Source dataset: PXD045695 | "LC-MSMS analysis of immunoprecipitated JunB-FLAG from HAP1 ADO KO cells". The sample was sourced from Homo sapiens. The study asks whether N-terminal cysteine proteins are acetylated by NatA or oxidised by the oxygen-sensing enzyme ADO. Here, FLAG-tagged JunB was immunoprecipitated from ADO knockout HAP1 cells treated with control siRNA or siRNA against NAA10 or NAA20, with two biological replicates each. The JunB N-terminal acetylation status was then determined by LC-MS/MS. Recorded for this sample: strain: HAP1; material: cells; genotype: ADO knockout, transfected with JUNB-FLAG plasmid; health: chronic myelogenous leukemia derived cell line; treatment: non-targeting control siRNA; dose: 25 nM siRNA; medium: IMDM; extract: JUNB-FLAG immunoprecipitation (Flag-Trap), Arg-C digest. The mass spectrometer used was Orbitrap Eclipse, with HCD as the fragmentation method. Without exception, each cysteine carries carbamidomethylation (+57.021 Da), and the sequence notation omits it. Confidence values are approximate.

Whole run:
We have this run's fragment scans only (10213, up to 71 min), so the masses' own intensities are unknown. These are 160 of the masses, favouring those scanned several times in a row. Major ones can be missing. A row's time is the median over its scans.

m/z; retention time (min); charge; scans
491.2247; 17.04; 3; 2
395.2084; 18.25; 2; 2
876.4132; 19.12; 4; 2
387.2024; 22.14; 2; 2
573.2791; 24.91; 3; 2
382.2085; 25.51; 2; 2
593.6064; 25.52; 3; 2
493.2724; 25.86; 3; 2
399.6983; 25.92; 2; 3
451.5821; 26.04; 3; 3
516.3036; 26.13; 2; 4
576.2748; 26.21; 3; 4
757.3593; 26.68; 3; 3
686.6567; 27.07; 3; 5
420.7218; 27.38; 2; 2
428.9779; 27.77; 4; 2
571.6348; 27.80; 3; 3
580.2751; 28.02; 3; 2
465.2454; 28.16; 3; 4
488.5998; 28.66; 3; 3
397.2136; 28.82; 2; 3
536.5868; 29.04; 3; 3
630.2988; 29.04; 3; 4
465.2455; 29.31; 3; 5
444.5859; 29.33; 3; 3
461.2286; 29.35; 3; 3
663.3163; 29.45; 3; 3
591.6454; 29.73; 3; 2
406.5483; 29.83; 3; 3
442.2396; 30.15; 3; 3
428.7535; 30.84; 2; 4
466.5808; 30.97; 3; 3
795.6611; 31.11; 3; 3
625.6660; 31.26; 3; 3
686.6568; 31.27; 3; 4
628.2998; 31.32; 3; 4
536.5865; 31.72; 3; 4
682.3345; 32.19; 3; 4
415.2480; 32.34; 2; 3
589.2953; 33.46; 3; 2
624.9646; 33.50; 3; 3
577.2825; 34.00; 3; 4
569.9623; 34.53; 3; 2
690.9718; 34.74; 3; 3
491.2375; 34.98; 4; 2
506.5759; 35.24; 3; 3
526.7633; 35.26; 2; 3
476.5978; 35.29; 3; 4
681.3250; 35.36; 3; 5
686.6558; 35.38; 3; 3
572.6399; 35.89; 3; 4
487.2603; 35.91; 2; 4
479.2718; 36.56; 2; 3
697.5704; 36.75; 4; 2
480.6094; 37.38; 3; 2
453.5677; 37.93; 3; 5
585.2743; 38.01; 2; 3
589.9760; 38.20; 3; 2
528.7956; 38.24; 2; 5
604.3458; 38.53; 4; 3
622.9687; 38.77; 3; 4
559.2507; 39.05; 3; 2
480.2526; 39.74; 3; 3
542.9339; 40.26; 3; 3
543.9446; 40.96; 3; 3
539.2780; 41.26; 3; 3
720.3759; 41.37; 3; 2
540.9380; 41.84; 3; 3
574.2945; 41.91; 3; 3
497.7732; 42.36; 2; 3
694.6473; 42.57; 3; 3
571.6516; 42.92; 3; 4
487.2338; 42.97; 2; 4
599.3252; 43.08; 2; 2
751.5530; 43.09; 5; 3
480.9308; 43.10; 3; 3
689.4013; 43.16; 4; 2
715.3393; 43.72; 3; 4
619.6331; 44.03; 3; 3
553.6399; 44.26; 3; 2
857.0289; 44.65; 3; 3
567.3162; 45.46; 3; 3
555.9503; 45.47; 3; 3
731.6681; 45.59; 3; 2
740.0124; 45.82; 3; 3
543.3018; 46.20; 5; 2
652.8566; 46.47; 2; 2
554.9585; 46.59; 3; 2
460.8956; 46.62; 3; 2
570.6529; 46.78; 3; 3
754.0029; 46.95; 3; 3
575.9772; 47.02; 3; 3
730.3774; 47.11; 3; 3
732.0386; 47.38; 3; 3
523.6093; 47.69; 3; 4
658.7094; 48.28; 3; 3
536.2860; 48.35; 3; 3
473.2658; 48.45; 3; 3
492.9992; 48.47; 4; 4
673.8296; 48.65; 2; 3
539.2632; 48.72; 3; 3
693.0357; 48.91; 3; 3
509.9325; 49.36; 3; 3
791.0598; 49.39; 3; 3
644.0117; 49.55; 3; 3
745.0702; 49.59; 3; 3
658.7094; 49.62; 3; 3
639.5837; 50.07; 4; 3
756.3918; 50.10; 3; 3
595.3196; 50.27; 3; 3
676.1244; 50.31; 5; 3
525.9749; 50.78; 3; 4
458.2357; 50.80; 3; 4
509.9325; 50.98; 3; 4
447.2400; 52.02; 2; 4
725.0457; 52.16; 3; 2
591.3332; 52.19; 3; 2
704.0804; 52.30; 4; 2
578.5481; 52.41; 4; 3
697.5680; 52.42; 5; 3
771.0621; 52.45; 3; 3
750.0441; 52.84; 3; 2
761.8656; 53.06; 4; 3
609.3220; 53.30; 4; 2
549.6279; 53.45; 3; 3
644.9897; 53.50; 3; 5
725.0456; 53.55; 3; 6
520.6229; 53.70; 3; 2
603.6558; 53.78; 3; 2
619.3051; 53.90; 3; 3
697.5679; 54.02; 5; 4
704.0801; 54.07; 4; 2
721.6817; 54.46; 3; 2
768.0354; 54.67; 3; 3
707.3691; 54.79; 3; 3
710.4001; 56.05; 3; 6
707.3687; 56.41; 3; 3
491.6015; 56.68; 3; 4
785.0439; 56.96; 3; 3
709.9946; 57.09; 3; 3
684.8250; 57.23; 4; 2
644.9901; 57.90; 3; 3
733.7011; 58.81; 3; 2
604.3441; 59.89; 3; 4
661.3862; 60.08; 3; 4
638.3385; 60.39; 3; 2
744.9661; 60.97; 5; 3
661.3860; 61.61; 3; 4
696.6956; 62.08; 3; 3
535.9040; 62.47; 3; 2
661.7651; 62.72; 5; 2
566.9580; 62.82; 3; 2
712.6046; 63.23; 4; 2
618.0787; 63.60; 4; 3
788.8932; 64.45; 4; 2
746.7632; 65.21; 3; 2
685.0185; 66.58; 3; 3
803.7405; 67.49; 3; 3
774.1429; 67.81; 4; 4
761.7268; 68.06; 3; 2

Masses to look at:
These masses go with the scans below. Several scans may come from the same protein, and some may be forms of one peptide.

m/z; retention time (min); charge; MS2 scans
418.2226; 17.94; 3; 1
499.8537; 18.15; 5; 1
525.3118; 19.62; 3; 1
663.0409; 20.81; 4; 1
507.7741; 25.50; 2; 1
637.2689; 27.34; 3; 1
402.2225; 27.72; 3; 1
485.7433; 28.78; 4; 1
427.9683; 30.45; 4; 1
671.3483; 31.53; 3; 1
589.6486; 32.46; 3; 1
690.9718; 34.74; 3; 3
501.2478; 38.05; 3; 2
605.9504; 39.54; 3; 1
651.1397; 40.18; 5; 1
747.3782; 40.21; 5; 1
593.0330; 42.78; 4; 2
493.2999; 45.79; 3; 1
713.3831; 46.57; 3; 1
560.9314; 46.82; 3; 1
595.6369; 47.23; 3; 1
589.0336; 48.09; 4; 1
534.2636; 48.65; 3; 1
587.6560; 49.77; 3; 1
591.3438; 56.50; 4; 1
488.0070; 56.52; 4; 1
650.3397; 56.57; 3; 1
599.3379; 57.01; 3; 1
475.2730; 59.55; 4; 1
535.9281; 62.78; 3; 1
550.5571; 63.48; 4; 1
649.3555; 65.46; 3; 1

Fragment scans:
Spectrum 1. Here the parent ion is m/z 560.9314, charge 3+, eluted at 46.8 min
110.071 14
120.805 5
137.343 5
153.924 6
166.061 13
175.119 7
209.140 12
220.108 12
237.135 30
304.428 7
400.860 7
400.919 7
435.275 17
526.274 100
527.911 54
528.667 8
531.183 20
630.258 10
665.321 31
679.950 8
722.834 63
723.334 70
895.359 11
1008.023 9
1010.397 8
Ions assigned: 175.12 y1 +R, 435.28 y3 +FL, 665.32 y5 +DD, 526.27 y8^2 +MRV, 722.83 y11^2 +DYD, 527.91 y12^3 +H, 237.14 b2 +VH, 630.26 b5 +DYD, 209.14 a2, 531.18 internal-HDYD, 110.07 imm(H), 723.33 y11^2+i
Best match: VHDYDMRVDDFLR (0.90)
From: YTH domain-containing protein 1 (YTHDC1, Q96MU7)

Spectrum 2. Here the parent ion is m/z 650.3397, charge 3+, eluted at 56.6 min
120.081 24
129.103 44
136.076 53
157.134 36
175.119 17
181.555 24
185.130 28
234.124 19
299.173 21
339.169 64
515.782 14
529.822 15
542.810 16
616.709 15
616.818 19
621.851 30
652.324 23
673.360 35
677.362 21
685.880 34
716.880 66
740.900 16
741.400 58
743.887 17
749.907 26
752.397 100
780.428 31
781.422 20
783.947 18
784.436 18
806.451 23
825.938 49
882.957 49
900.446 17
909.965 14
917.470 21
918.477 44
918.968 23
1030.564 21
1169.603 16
Ions assigned: 175.12 y1 +R, 652.32 y5, 780.43 y6 +K, 917.47 y7 +H, 1030.56 y8 +L, 515.78 y8^2, 616.82 y10^2 +SD, 673.36 y11^2 +L, 716.88 y12^2 +S, 752.40 y13^2 +A, 825.94 y14^2 +F, 882.96 y15^2 +N, 918.48 y16^2 +A, 185.13 b2 +LA, 299.17 b3 +N, 1169.60 b11, 900.45 y7-NH3, 743.89 y13-NH3^2, 909.97 y16-NH3^2, 157.13 a2, 120.08 imm(F)
Best match: LANFASLSDLHKFCLGR (0.99)
From: Acyl-coenzyme A diphosphatase NUDT19 (NUDT19, A8MXV4)

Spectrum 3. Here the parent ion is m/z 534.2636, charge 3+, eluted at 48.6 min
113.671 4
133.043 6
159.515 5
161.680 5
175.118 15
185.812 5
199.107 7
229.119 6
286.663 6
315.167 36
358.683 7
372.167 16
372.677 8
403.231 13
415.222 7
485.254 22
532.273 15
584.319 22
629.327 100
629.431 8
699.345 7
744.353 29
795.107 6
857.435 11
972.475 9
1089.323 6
Ions assigned: 175.12 y1 +R, 403.23 y3 +LD, 532.27 y4 +E, 629.33 y5 +P, 315.17 y5^2, 372.17 b3 +AYH, 485.25 b4 +L, 584.32 b5 +V, 744.35 b6 +C, 372.68 b6^2, 857.44 b7 +L, 972.48 b8 +D, 229.12 internal-LD, 133.04 imm(C(cam))
Best match: AYHLVCLDPELDR (0.99)
From: Chromodomain-helicase-DNA-binding protein 3 (CHD3, Q12873)

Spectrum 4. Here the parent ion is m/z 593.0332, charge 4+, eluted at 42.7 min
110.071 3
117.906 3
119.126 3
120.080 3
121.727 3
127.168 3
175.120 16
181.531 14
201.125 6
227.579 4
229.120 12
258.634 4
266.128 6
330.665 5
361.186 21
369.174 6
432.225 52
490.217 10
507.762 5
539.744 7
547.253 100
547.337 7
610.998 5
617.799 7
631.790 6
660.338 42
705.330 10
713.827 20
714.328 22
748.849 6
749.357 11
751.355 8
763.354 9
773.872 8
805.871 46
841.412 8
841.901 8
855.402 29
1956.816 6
Ions assigned: 175.12 y1 +R, 361.19 y3 +AD, 432.23 y4 +A, 547.25 y5 +D, 660.34 y6 +L, 330.67 y6^2, 631.79 b12^2, 705.33 b13^2 +F, 748.85 b14^2 +S, 805.87 b16^2 +GG, 855.40 b17^2 +V, 490.22 b5-NH3, 201.13 internal-LD-CO, 229.12 internal-LD, 266.13 internal-HQ, 110.07 imm(H), 120.08 imm(F)
Best match: SPHQGFM[Oxidation]PGAHVFSGGVLDAADR (0.90)
From: Acyl-coenzyme A diphosphatase NUDT19 (NUDT19, A8MXV4)

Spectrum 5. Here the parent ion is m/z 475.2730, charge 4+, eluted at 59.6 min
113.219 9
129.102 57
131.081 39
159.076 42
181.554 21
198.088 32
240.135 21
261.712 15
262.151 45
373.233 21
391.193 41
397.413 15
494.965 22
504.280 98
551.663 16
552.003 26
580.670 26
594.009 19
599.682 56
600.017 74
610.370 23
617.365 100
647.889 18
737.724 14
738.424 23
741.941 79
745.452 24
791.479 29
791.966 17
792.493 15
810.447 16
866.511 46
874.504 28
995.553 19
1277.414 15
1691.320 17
Ions assigned: 262.15 y2 +SR, 391.19 y3 +E, 504.28 y4 +I, 617.37 y5 +L, 745.45 y6 +K, 373.23 y6^2, 874.50 y7 +E, 741.94 y12^2, 494.97 y12^3, 791.48 y13^2 +V, 551.66 y14^3 +A, 580.67 y15^3 +S, 599.68 y16^3 +G, 159.08 b2 +TG, 810.45 b15-NH3^2, 131.08 a2, 600.02 y16^3+i
Best match: TGSAVPRELLEKLIESR (0.99)
From: Thimet oligopeptidase (THOP1, P52888)

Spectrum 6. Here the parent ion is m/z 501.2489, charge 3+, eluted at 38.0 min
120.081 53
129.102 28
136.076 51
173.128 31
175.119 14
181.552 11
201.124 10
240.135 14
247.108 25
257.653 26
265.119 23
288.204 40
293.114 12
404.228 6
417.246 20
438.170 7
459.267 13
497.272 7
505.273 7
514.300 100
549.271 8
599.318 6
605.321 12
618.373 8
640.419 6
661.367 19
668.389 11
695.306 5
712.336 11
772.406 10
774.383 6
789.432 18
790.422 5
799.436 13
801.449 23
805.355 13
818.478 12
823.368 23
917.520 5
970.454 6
Ions assigned: 175.12 y1 +R, 288.20 y2 +I, 417.25 y3 +E, 514.30 y4 +P, 257.65 y4^2, 661.37 y5 +F, 789.43 y6 +Q, 917.52 y7 +K, 459.27 y7^2, 605.32 y9^2 +YE, 293.11 b2 +EY, 497.27 y4-NH3, 772.41 y6-NH3, 438.17 b3-H2O, 695.31 b5-H2O, 823.37 b6-H2O, 265.12 a2, 404.23 internal-KQF, 549.27 internal-YEKQ, 120.08 imm(F), 136.08 imm(Y)
Best match: EYYEKQFPEIR (0.99)
From: Nuclear receptor corepressor 1 (NCOR1, O75376) (or a close relative)

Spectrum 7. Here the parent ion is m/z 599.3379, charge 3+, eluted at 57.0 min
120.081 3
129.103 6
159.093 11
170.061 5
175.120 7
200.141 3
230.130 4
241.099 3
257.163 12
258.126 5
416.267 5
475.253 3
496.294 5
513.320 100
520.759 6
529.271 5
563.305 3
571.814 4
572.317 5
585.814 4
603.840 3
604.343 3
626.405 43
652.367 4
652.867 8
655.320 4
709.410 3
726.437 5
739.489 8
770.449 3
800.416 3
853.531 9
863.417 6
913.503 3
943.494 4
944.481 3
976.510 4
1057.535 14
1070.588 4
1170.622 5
Ions assigned: 175.12 y1 +R, 416.27 y3 +LQ, 513.32 y4 +P, 257.16 y4^2, 626.41 y5 +I, 739.49 y6 +I, 853.53 y7 +N, 1070.59 y9 +GC, 258.13 b2 +WA, 726.44 b7, 943.49 b9 +GC, 1057.54 b10 +N, 529.27 b10^2, 1170.62 b11 +I, 585.81 b11^2, 496.29 y4-NH3, 709.41 b7-NH3, 520.76 b10-NH3^2, 230.13 a2, 159.09 imm(W)
Best match: WAGKGLLGCNIIPLQR (0.99)
From: 26S proteasome non-ATPase regulatory subunit 9 (PSMD9, O00233)

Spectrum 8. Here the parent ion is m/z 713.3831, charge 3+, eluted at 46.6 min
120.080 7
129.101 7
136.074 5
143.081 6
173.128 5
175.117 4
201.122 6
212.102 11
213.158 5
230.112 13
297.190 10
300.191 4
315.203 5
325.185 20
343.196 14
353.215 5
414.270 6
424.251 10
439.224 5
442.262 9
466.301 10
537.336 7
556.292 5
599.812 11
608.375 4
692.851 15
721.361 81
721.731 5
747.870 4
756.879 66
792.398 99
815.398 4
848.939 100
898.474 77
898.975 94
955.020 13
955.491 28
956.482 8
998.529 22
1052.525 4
Ions assigned: 175.12 y1 +R, 955.49 y9, 556.29 y10^2 +R, 599.81 y11^2 +S, 692.85 y12^2 +W, 721.36 y13^2 +G, 756.88 y14^2 +A, 792.40 y15^2 +A, 848.94 y16^2 +L, 898.47 y17^2 +V, 955.02 y18^2 +I, 998.53 y19^2 +S, 143.08 b2 +AA, 230.11 b3 +S, 343.20 b4 +I, 442.26 b5 +V, 439.22 y4-NH3, 747.87 y14-H2O^2, 212.10 b3-H2O, 325.19 b4-H2O, 424.25 b5-H2O, 537.34 b6-H2O, 608.38 b7-H2O, 315.20 a4, 414.27 a5, 173.13 internal-SI-CO, 201.12 internal-SI, 213.16 internal-IV, 300.19 internal-SIV, 898.98 y17^2+i
Best match: AASIVLAAGWSRPETATPPSR (0.99)
From: Acyl-coenzyme A diphosphatase NUDT19 (NUDT19, A8MXV4)

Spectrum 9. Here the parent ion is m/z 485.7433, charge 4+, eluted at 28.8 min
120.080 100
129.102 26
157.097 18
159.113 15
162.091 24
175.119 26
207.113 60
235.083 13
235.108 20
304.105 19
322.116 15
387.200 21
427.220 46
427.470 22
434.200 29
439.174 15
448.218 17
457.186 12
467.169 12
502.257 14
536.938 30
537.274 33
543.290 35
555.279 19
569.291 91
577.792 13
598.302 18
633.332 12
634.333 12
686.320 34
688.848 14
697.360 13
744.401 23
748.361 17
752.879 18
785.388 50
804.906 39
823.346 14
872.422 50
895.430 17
Ions assigned: 175.12 y1 +R, 434.20 y4 +GSD, 748.36 y7 +GEK, 895.43 y8 +F, 448.22 y8^2, 633.33 y11^2 +EKL, 697.36 y12^2 +Q, 804.91 y14^2 +SQ, 536.94 y14^3, 569.29 y15^3 +P, 427.22 y15^4, 598.30 y16^3 +S, 235.11 b2 +FS, 688.85 y12-NH3^2, 752.88 y13-NH3^2, 207.11 a2, 120.08 imm(F), 427.47 y15^4+i, 537.27 y14^3+i
Best match: FSPSQQEKLFGEKGSDR (0.99)
From: GTPase-activating protein and VPS9 domain-containing protein 1 (GAPVD1, Q14C86)

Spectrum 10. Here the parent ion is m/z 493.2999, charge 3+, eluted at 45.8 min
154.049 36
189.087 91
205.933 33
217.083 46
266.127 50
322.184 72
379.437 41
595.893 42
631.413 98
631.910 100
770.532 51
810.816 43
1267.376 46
Ions assigned: 770.53 y6, 595.89 y10^2, 631.41 y11^2 +A, 217.08 b2 +SE, 189.09 a2, 266.13 internal-AGH, 631.91 y11^2+i
Best match: SEAGHLLLQKLLR (0.90)
From: Histone-lysine N-methyltransferase 2D (KMT2D, O14686)

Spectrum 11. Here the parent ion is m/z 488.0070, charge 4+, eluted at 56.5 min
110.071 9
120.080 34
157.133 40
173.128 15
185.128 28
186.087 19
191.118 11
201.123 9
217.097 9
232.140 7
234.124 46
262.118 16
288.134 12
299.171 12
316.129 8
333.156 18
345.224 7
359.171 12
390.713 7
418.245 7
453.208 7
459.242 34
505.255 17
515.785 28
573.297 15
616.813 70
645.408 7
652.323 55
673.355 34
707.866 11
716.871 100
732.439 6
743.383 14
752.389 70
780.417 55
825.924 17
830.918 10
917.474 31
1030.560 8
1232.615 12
The same neutral mass as scan 2, at another charge and at about the same time. Recurring here: that scan's y7, y8, y8^2, y10^2, y11^2, y12^2, y13^2 and y14^2.
Ions assigned: 232.14 y2 +GR, 345.22 y3 +L, 505.26 y4 +C, 652.32 y5 +F, 780.42 y6 +K, 390.71 y6^2, 917.47 y7 +H, 459.24 y7^2, 1030.56 y8 +L, 515.79 y8^2, 573.30 y9^2 +D, 1232.62 y10 +S, 616.81 y10^2, 673.36 y11^2 +L, 716.87 y12^2 +S, 752.39 y13^2 +A, 825.92 y14^2 +F, 185.13 b2 +LA, 299.17 b3 +N, 707.87 y12-H2O^2, 743.38 y13-H2O^2, 157.13 a2, 173.13 internal-SL-CO, 186.09 internal-AN, 201.12 internal-SL, 234.12 internal-NF-CO, 262.12 internal-NF, 333.16 internal-ANF, 453.21 internal-SDLH, 110.07 imm(H), 120.08 imm(F)
Best match: LANFASLSDLHKFCLGR (0.99)
From: Acyl-coenzyme A diphosphatase NUDT19 (NUDT19, A8MXV4)

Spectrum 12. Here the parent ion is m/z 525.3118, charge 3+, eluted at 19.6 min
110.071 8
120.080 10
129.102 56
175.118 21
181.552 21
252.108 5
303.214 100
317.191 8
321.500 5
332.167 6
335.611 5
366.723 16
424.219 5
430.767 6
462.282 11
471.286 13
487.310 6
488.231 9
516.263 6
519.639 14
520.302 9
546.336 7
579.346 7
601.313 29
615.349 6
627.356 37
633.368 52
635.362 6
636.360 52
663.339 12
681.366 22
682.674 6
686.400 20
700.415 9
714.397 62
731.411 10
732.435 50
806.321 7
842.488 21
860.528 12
Ions assigned: none
Best match: unidentified

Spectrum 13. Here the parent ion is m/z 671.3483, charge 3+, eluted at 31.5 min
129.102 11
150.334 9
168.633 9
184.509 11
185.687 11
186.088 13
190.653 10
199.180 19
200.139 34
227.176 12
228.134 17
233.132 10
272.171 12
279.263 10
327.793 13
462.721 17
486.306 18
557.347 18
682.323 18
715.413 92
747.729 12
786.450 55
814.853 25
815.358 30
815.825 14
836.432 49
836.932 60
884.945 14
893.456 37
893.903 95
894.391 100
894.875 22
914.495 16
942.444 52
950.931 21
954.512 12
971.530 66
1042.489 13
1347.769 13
Ions assigned: 272.17 y2 +PR, 486.31 y4 +TL, 557.35 y5 +A, 715.41 y7 +GT, 786.45 y8 +A, 914.50 y9 +Q, 971.53 y10 +G, 682.32 b8, 942.44 b10 +PY, 954.51 y10-NH3, 462.72 b10-H2O^2
Best match: KNGNGGPGPYVGQAGTATLPR (0.90)
From: Catenin delta-1 (CTNND1, O60716)

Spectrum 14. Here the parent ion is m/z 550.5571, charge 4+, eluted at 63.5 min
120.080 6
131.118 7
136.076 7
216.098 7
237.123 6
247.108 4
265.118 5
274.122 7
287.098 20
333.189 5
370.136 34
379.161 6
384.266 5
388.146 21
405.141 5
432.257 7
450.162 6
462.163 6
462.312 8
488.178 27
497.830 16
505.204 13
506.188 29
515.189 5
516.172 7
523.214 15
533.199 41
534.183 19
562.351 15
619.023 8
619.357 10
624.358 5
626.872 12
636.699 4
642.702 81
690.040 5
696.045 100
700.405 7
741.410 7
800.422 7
Ions assigned: 384.27 y6^2, 462.31 y8^2 +GV, 497.83 y9^2 +A, 562.35 y10^2 +E, 626.87 y11^2 +E, 700.41 y12^2 +F, 619.02 y16^3, 642.70 y17^3 +A, 696.05 y18^3 +C, 274.12 b2 +IC, 120.08 imm(F), 619.36 y16^3+i
Best match: ICAVREAFEEAGVLLLRPR (0.99)
From: Acyl-coenzyme A diphosphatase NUDT19 (NUDT19, A8MXV4)

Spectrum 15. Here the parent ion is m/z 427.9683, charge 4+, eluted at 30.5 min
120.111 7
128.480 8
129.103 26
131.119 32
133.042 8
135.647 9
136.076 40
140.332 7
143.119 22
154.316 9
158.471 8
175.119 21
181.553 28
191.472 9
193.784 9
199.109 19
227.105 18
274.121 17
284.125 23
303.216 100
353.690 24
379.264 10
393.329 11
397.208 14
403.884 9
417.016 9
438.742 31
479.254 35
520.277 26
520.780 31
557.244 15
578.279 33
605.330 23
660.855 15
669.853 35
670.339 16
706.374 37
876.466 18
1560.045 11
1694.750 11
Ions assigned: 175.12 y1 +R, 303.22 y2 +K, 578.28 y4 +CD, 706.37 y5 +K, 353.69 y5^2, 876.47 y7 +GI, 438.74 y7^2, 520.28 y8^2 +Y, 605.33 y10^2 +GL, 403.88 y10^3, 669.85 y11^2 +E, 479.25 y12^3 +P, 274.12 b2 +LC, 557.24 b5 +PEG, 670.34 b6 +L, 660.86 y11-H2O^2, 199.11 internal-PE-CO, 227.11 internal-PE, 284.13 internal-PEG, 133.04 imm(C(cam)), 136.08 imm(Y), 520.78 y8^2+i
Best match: LCPEGLYGIKCDKR (0.99)
From: Multiple epidermal growth factor-like domains protein 10 (MEGF10, Q96KG7)

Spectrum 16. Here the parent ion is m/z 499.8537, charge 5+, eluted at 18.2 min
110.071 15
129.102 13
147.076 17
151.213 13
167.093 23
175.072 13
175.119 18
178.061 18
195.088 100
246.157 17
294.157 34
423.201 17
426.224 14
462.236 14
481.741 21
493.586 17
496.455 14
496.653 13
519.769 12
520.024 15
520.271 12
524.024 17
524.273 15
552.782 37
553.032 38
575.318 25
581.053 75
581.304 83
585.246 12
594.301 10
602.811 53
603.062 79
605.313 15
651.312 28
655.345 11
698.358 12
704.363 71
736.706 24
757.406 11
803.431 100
Ions assigned: none
Best match: unidentified

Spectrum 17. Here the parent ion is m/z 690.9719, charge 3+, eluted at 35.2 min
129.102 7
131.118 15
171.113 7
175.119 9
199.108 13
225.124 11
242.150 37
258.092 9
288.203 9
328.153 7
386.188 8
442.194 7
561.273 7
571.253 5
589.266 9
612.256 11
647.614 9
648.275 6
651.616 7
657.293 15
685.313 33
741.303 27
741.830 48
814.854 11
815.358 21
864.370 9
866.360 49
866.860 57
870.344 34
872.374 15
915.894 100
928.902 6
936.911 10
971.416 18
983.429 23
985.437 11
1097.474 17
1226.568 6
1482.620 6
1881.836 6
Ions assigned: none
Best match: no peptide assigned

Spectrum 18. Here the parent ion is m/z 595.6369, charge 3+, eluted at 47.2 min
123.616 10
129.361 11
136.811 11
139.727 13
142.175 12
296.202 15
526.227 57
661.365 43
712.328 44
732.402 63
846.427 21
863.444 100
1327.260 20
Ions assigned: 661.37 y6, 732.40 y7 +A, 863.44 y8 +M, 712.33 b7, 846.43 y8-NH3, 526.23 internal-PQDAN
Best match: VSPQDANPLMANGTLTR (0.90)
From: Catenin delta-1 (CTNND1, O60716)

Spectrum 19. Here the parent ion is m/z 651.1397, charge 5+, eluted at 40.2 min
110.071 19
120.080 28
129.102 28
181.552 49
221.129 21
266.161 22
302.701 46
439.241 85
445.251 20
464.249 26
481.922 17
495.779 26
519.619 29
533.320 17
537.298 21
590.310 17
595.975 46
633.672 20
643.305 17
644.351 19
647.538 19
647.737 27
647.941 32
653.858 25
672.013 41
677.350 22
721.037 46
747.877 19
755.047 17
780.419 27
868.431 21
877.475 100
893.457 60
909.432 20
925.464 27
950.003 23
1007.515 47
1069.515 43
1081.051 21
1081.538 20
Ions assigned: 464.25 y4, 780.42 y7 +TSK, 877.48 y8 +P, 439.24 y8^2, 653.86 y13^2, 481.92 y14^3 +H, 519.62 y15^3 +I, 893.46 y18^2 +GGD, 595.98 y18^3, 950.00 y19^2 +L, 633.67 y19^3, 1007.52 y20^2 +D, 672.01 y20^3, 1081.05 y21^2 +F, 721.04 y21^3, 266.16 b2 +HK, 533.32 b5 +PGI, 445.25 b8^2 +VQE, 495.78 b9^2 +T, 677.35 b12^2 +TFD, 537.30 b10-H2O^2, 647.54 p-H2O^5, 647.74 p-NH3^5, 110.07 imm(H), 120.08 imm(F), 647.94 p-NH3^5+i
Best match: HKPGIVQETTFDLGGDIHSGTALPTSKSTTR (0.90)
From: Afadin (AFDN, P55196)

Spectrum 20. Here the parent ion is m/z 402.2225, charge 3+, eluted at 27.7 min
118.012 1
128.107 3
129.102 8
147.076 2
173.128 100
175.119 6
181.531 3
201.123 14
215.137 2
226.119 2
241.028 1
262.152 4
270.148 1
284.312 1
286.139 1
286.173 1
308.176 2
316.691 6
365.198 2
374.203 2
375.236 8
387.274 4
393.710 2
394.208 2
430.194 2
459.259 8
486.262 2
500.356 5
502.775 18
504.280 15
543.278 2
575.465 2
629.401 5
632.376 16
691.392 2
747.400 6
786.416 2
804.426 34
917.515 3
Ions assigned: 175.12 y1 +R, 262.15 y2 +S, 375.24 y3 +I, 504.28 y4 +E, 632.38 y5 +K, 316.69 y5^2, 747.40 y6 +D, 374.20 y6^2, 804.43 y7 +G, 917.52 y8 +L, 459.26 y8^2, 502.78 y9^2 +S, 201.12 b2 +SL, 486.26 y4-H2O, 308.18 y5-NH3^2, 365.20 y6-H2O^2, 786.42 y7-H2O, 393.71 y7-H2O^2, 394.21 y7-NH3^2, 270.15 b3-H2O, 173.13 a2, 286.14 internal-LGD, 430.19 internal-GDKE
Best match: SLSLGDKEISR (0.99)
From: Synergin gamma (SYNRG, Q9UMZ2)

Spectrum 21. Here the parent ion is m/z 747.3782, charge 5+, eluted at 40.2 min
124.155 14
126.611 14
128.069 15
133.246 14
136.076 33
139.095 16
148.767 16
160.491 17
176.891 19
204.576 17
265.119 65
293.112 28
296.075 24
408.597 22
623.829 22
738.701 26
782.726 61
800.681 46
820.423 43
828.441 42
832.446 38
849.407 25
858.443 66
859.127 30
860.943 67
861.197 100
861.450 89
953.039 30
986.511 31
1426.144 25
Ions assigned: none
Best match: no confident match

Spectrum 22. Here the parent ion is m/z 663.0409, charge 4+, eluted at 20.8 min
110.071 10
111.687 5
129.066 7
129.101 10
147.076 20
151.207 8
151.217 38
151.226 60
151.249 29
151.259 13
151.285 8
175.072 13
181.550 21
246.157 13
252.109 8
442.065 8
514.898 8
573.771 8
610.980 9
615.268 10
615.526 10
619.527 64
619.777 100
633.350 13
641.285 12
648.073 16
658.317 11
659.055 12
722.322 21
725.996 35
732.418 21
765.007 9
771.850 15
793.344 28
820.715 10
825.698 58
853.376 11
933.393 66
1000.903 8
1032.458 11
Ions assigned: 246.16 y2 +AR, 933.39 y8, 1032.46 y9 +V, 726.00 y18^3, 793.34 y20^3 +SD, 619.53 y21^4 +P, 641.29 y22^4 +S, 175.07 b2 +SS, 147.08 a2, 110.07 imm(H), 619.78 y21^4+i
Best match: SSPSDTRPKCGFCHVGEEENEAR (0.90)
From: PHD finger protein 6 (PHF6, Q8IWS0)

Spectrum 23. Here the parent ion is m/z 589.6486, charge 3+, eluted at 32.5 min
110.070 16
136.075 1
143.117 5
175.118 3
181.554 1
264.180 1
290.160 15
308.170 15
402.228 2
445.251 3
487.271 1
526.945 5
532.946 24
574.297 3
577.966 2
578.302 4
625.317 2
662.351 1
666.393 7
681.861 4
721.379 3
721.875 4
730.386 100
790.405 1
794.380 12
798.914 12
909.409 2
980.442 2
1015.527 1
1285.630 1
Ions assigned: 175.12 y1 +R, 445.25 y4 +QAA, 574.30 y5 +E, 794.38 y7 +GY, 909.41 y8 +D, 980.44 y9 +A, 625.32 y11^2 +RI, 681.86 y12^2 +I, 730.39 y13^2 +P, 798.91 y14^2 +H, 532.95 y14^3, 308.17 b3 +GIH, 721.38 y13-H2O^2, 721.88 y13-NH3^2, 790.41 y14-NH3^2, 290.16 b3-H2O, 143.12 a2, 666.39 internal-PIRIAD, 110.07 imm(H), 136.08 imm(Y)
Best match: GIHPIRIADGYEQAAR (0.99)
From: T-complex protein 1 subunit epsilon (CCT5, P48643)

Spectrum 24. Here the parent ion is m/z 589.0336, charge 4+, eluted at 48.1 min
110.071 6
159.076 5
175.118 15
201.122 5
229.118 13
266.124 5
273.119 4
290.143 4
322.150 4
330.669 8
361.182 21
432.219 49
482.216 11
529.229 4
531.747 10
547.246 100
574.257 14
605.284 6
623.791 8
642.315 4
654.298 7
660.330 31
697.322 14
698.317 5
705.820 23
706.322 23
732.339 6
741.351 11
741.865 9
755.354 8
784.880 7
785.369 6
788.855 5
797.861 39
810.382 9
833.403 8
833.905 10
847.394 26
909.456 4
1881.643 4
Compared with scan 4, the neutral mass is about 16.00 Da lighter. The peaks in common include that scan's y1, y3, y4, y5, y6 and y6^2. Shifted by that mass, divided by the ion's charge: scan 4's b12^2 to 623.79, b13^2 to 697.32, b16^2 to 797.86, b17^2 to 847.39.
Ions assigned: 175.12 y1 +R, 290.14 y2 +D, 361.18 y3 +A, 432.22 y4 +A, 547.25 y5 +D, 660.33 y6 +L, 330.67 y6^2, 322.15 b3 +SPH, 654.30 b6 +QGF, 574.26 b11^2, 623.79 b12^2 +V, 697.32 b13^2 +F, 797.86 b16^2 +SGG, 847.39 b17^2 +V, 273.12 y2-NH3, 642.32 y6-H2O, 788.86 b16-H2O^2, 201.12 internal-LD-CO, 229.12 internal-LD, 266.12 internal-HQ, 110.07 imm(H)
Best match: SPHQGFMPGAHVFSGGVLDAADR (0.99)
From: Acyl-coenzyme A diphosphatase NUDT19 (NUDT19, A8MXV4)

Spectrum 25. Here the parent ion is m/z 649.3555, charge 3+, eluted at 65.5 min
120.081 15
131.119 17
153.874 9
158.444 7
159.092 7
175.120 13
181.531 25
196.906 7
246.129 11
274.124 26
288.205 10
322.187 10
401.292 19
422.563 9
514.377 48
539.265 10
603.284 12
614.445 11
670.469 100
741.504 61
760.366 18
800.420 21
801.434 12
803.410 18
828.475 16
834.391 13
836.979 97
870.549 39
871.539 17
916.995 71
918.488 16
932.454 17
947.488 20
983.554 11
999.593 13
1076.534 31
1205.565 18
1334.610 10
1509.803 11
Ions assigned: 175.12 y1 +R, 288.21 y2 +L, 401.29 y3 +L, 514.38 y4 +L, 670.47 y6 +GV, 741.50 y7 +A, 870.55 y8 +E, 999.59 y9 +E, 836.98 y15^2, 917.00 y16^2 +C, 274.12 b2 +IC, 800.42 b7, 947.49 b8 +F, 1076.53 b9 +E, 1205.57 b10 +E, 603.28 b10^2, 828.48 y15-NH3^2, 246.13 a2, 120.08 imm(F)
Best match: ICAVREAFEEAGVLLLR (0.99)
From: Acyl-coenzyme A diphosphatase NUDT19 (NUDT19, A8MXV4)

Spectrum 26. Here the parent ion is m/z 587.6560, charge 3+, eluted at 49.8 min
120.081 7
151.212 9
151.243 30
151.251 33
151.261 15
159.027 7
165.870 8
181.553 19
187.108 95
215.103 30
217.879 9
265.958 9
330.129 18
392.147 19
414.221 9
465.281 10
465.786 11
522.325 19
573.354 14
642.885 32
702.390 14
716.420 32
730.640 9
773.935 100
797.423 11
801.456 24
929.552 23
Ions assigned: 702.39 y7, 801.46 y8 +V, 929.55 y9 +K, 465.28 y9^2, 642.89 y12^2 +ELI, 716.42 y13^2 +F, 773.94 y14^2 +D, 215.10 b2 +DV, 330.13 b3 +D, 187.11 a2, 392.15 internal-DFE, 120.08 imm(F), 465.79 y9^2+i
Best match: DVDFELIKVEGKVGGR (0.90)
From: T-complex protein 1 subunit epsilon (CCT5, P48643)

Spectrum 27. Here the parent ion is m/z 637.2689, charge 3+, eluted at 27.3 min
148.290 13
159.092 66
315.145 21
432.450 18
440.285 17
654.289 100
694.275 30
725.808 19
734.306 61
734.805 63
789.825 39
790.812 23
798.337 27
Ions assigned: 694.28 y5, 654.29 y10^2, 734.31 y11^2 +C, 798.34 y12^2 +Q, 315.15 b3 +AGW, 789.83 y12-NH3^2, 159.09 imm(W), 734.81 y11^2+i
Best match: AGWQCPECKVCQACR (0.90)
From: Histone-lysine N-methyltransferase 2D (KMT2D, O14686)

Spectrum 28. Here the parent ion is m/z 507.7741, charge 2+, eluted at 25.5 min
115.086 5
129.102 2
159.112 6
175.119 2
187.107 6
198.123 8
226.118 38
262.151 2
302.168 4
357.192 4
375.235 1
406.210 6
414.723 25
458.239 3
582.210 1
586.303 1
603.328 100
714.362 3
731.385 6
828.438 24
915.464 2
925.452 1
Ions assigned: 175.12 y1 +R, 262.15 y2 +S, 375.24 y3 +I, 603.33 y5 +PM, 302.17 y5^2, 731.39 y6 +Q, 828.44 y7 +P, 414.72 y7^2, 915.46 y8 +S, 458.24 y8^2, 187.11 b2 +VS, 586.30 y5-NH3, 714.36 y6-NH3, 357.19 y6-H2O^2, 406.21 y7-NH3^2, 159.11 a2, 198.12 internal-PQ-CO, 226.12 internal-PQ
Best match: VSPQPMISR (0.99)
From: SLAIN motif-containing protein 2 (SLAIN2, Q9P270)

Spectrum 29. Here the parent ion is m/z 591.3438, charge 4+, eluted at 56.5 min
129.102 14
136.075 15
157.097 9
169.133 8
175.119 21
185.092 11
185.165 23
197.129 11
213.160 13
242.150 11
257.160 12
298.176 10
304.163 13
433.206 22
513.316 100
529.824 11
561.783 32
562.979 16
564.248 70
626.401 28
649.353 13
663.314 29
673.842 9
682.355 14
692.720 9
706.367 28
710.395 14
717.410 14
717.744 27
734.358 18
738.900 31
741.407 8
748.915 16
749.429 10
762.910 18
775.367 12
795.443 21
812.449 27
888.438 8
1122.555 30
Compared with scan 7, the neutral mass is about 566.35 Da heavier. Recurring here: scan 7's y1, y4, y4^2 and y5. Moved by the same mass, divided by the ion's charge: scan 7's b10^2 to 812.45 (b15^2 here).
Ions assigned: 175.12 y1 +R, 513.32 y4 +PLQ, 257.16 y4^2, 626.40 y5 +I, 717.41 y19^3, 213.16 b2 +LV, 812.45 b15^2, 185.17 a2, 298.18 internal-VPT, 717.74 y19^3+i
Best match: LVPTRWAGKGLLGCNIIPLQR (0.90)
From: 26S proteasome non-ATPase regulatory subunit 9 (PSMD9, O00233)

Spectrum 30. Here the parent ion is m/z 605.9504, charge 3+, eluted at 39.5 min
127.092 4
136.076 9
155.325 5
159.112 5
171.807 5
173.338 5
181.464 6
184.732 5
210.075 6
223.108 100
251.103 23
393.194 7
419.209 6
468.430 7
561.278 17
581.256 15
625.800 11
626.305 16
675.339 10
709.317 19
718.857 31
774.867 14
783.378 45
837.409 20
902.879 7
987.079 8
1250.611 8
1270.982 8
Ions assigned: 393.19 y3 +SMR, 581.26 y5 +GM, 709.32 y6 +Q, 837.41 y7 +K, 419.21 y7^2, 561.28 y10^2 +GNI, 1250.61 y11 +E, 625.80 y11^2, 675.34 y12^2 +V, 718.86 y13^2 +S, 783.38 y14^2 +E, 251.10 b2 +SY, 774.87 y14-NH3^2, 223.11 a2, 136.08 imm(Y), 626.31 y11^2+i
Best match: SYESVEGNIKQGMSMR (0.99)
From: Nuclear receptor corepressor 1 (NCOR1, O75376)

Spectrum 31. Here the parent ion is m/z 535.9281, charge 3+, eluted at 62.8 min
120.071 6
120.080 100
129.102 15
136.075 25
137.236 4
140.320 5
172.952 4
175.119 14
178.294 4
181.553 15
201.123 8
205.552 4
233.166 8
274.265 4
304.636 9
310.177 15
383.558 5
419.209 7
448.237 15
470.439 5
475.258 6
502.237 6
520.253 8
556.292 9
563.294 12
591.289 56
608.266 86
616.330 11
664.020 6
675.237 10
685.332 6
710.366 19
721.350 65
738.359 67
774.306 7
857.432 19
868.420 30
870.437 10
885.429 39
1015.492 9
Ions assigned: 175.12 y1 +R, 448.24 y3 +CL, 608.27 y4 +C, 304.64 y4^2, 721.35 y5 +L, 868.42 y6 +F, 1015.49 y7 +F, 419.21 b3 +RFD, 520.25 b4 +T, 591.29 b5 +A, 738.36 b6 +F, 885.43 b7 +F, 502.24 b4-H2O, 563.29 a5, 710.37 a6, 857.43 a7, 120.08 imm(F)
Best match: RFDTAFFLCCLR (0.99)
From: Acyl-coenzyme A diphosphatase NUDT19 (NUDT19, A8MXV4)
Likely also present: DHGYSDVFEAYFR [z=3] - 556.29 y4, 675.24 b6, 685.33 y5, 774.31 b7

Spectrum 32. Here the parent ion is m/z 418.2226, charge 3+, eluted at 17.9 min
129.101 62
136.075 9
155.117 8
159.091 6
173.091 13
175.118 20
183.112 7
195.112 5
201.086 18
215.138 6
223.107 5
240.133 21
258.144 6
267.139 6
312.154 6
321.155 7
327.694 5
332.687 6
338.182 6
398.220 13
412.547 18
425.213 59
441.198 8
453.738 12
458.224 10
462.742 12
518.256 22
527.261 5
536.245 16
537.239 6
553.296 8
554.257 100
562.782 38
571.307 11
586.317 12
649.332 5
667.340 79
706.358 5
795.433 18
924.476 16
Ions assigned: 175.12 y1 +R, 338.18 y2 +Y, 425.21 y3 +S, 554.26 y4 +E, 667.34 y5 +L, 795.43 y6 +K, 398.22 y6^2, 924.48 y7 +E, 462.74 y7^2, 527.26 y8^2 +E, 562.78 y9^2 +A, 458.22 b4, 586.32 b5 +K, 321.16 y2-NH3, 536.25 y4-H2O, 649.33 y5-H2O, 453.74 y7-H2O^2, 518.26 y8-H2O^2, 183.11 b2-NH3, 312.15 b3-NH3, 441.20 b4-NH3, 412.55 p-NH3^3, 173.09 internal-AE-CO, 201.09 internal-AE, 240.13 internal-EK-H2O, 258.14 internal-EK, 136.08 imm(Y)
Best match: KAEEKLESYR (0.99)
From: G patch domain-containing protein 11 (GPATCH11, Q8N954)

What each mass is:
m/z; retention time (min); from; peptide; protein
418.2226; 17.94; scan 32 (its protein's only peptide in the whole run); KAEEKLESYR; GPATCH11 (rests on one peptide)
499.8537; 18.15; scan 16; unlabelled; -
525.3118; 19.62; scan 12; unlabelled; -
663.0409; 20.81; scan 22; SSPSDTRPKCGFCHVGEEENEAR; PHF6
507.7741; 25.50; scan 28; VSPQPMISR; SLAIN2
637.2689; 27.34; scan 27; AGWQCPECKVCQACR; KMT2D
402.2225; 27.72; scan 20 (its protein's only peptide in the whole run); SLSLGDKEISR; SYNRG (rests on one peptide)
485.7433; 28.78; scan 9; FSPSQQEKLFGEKGSDR; GAPVD1
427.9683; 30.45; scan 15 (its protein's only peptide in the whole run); LCPEGLYGIKCDKR; MEGF10 (rests on one peptide)
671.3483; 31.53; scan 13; KNGNGGPGPYVGQAGTATLPR; CTNND1
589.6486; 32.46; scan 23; GIHPIRIADGYEQAAR; CCT5
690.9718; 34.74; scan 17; unlabelled; -
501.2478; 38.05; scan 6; EYYEKQFPEIR; NCOR1 (or a close relative)
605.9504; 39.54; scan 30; SYESVEGNIKQGMSMR; NCOR1
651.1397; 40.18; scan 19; HKPGIVQETTFDLGGDIHSGTALPTSKSTTR; AFDN
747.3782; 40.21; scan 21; unlabelled; -
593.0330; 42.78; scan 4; SPHQGFM[Oxidation]PGAHVFSGGVLDAADR; NUDT19
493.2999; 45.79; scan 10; SEAGHLLLQKLLR; KMT2D
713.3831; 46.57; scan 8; AASIVLAAGWSRPETATPPSR; NUDT19
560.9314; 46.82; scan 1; VHDYDMRVDDFLR; YTHDC1
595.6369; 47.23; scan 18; VSPQDANPLMANGTLTR; CTNND1
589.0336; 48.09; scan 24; SPHQGFMPGAHVFSGGVLDAADR; NUDT19
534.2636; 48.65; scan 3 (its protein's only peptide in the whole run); AYHLVCLDPELDR; CHD3 (rests on one peptide)
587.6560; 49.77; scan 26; DVDFELIKVEGKVGGR; CCT5
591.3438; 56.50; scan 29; LVPTRWAGKGLLGCNIIPLQR; PSMD9
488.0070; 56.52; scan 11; LANFASLSDLHKFCLGR; NUDT19
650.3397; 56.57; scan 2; LANFASLSDLHKFCLGR; NUDT19
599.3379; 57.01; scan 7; WAGKGLLGCNIIPLQR; PSMD9
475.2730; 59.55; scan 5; TGSAVPRELLEKLIESR; THOP1
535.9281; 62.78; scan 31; RFDTAFFLCCLR; NUDT19
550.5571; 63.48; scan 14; ICAVREAFEEAGVLLLRPR; NUDT19
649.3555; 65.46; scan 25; ICAVREAFEEAGVLLLR; NUDT19

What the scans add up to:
- Scans 2, 4, 8, 11, 14, 24, 25 and 31: 6 peptides of Acyl-coenzyme A diphosphatase NUDT19 (NUDT19, A8MXV4). These scans cover residues 15-35, 50-72, 126-144, 211-222 and 267-283 of its 375 residues.
- Scans 6 and 30: 2 peptides of Nuclear receptor corepressor 1 (NCOR1, O75376). These scans cover residues 340-350 and 1246-1261 of its 2440 residues. 1 of the peptides could also come from a close relative.
- Scans 7 and 29: 2 peptides of 26S proteasome non-ATPase regulatory subunit 9 (PSMD9, O00233). These scans cover residues 203-223 of its 223 residues.
- Scans 10 and 27: 2 peptides of Histone-lysine N-methyltransferase 2D (KMT2D, O14686). These scans cover residues 266-280 and 4456-4468 of its 5537 residues.
- Scans 13 and 18: 2 peptides of Catenin delta-1 (CTNND1, O60716). These scans cover residues 46-62 and 184-204 of its 968 residues.
- Scans 23 and 26: 2 peptides of T-complex protein 1 subunit epsilon (CCT5, P48643). These scans cover residues 127-142 and 203-218 of its 541 residues.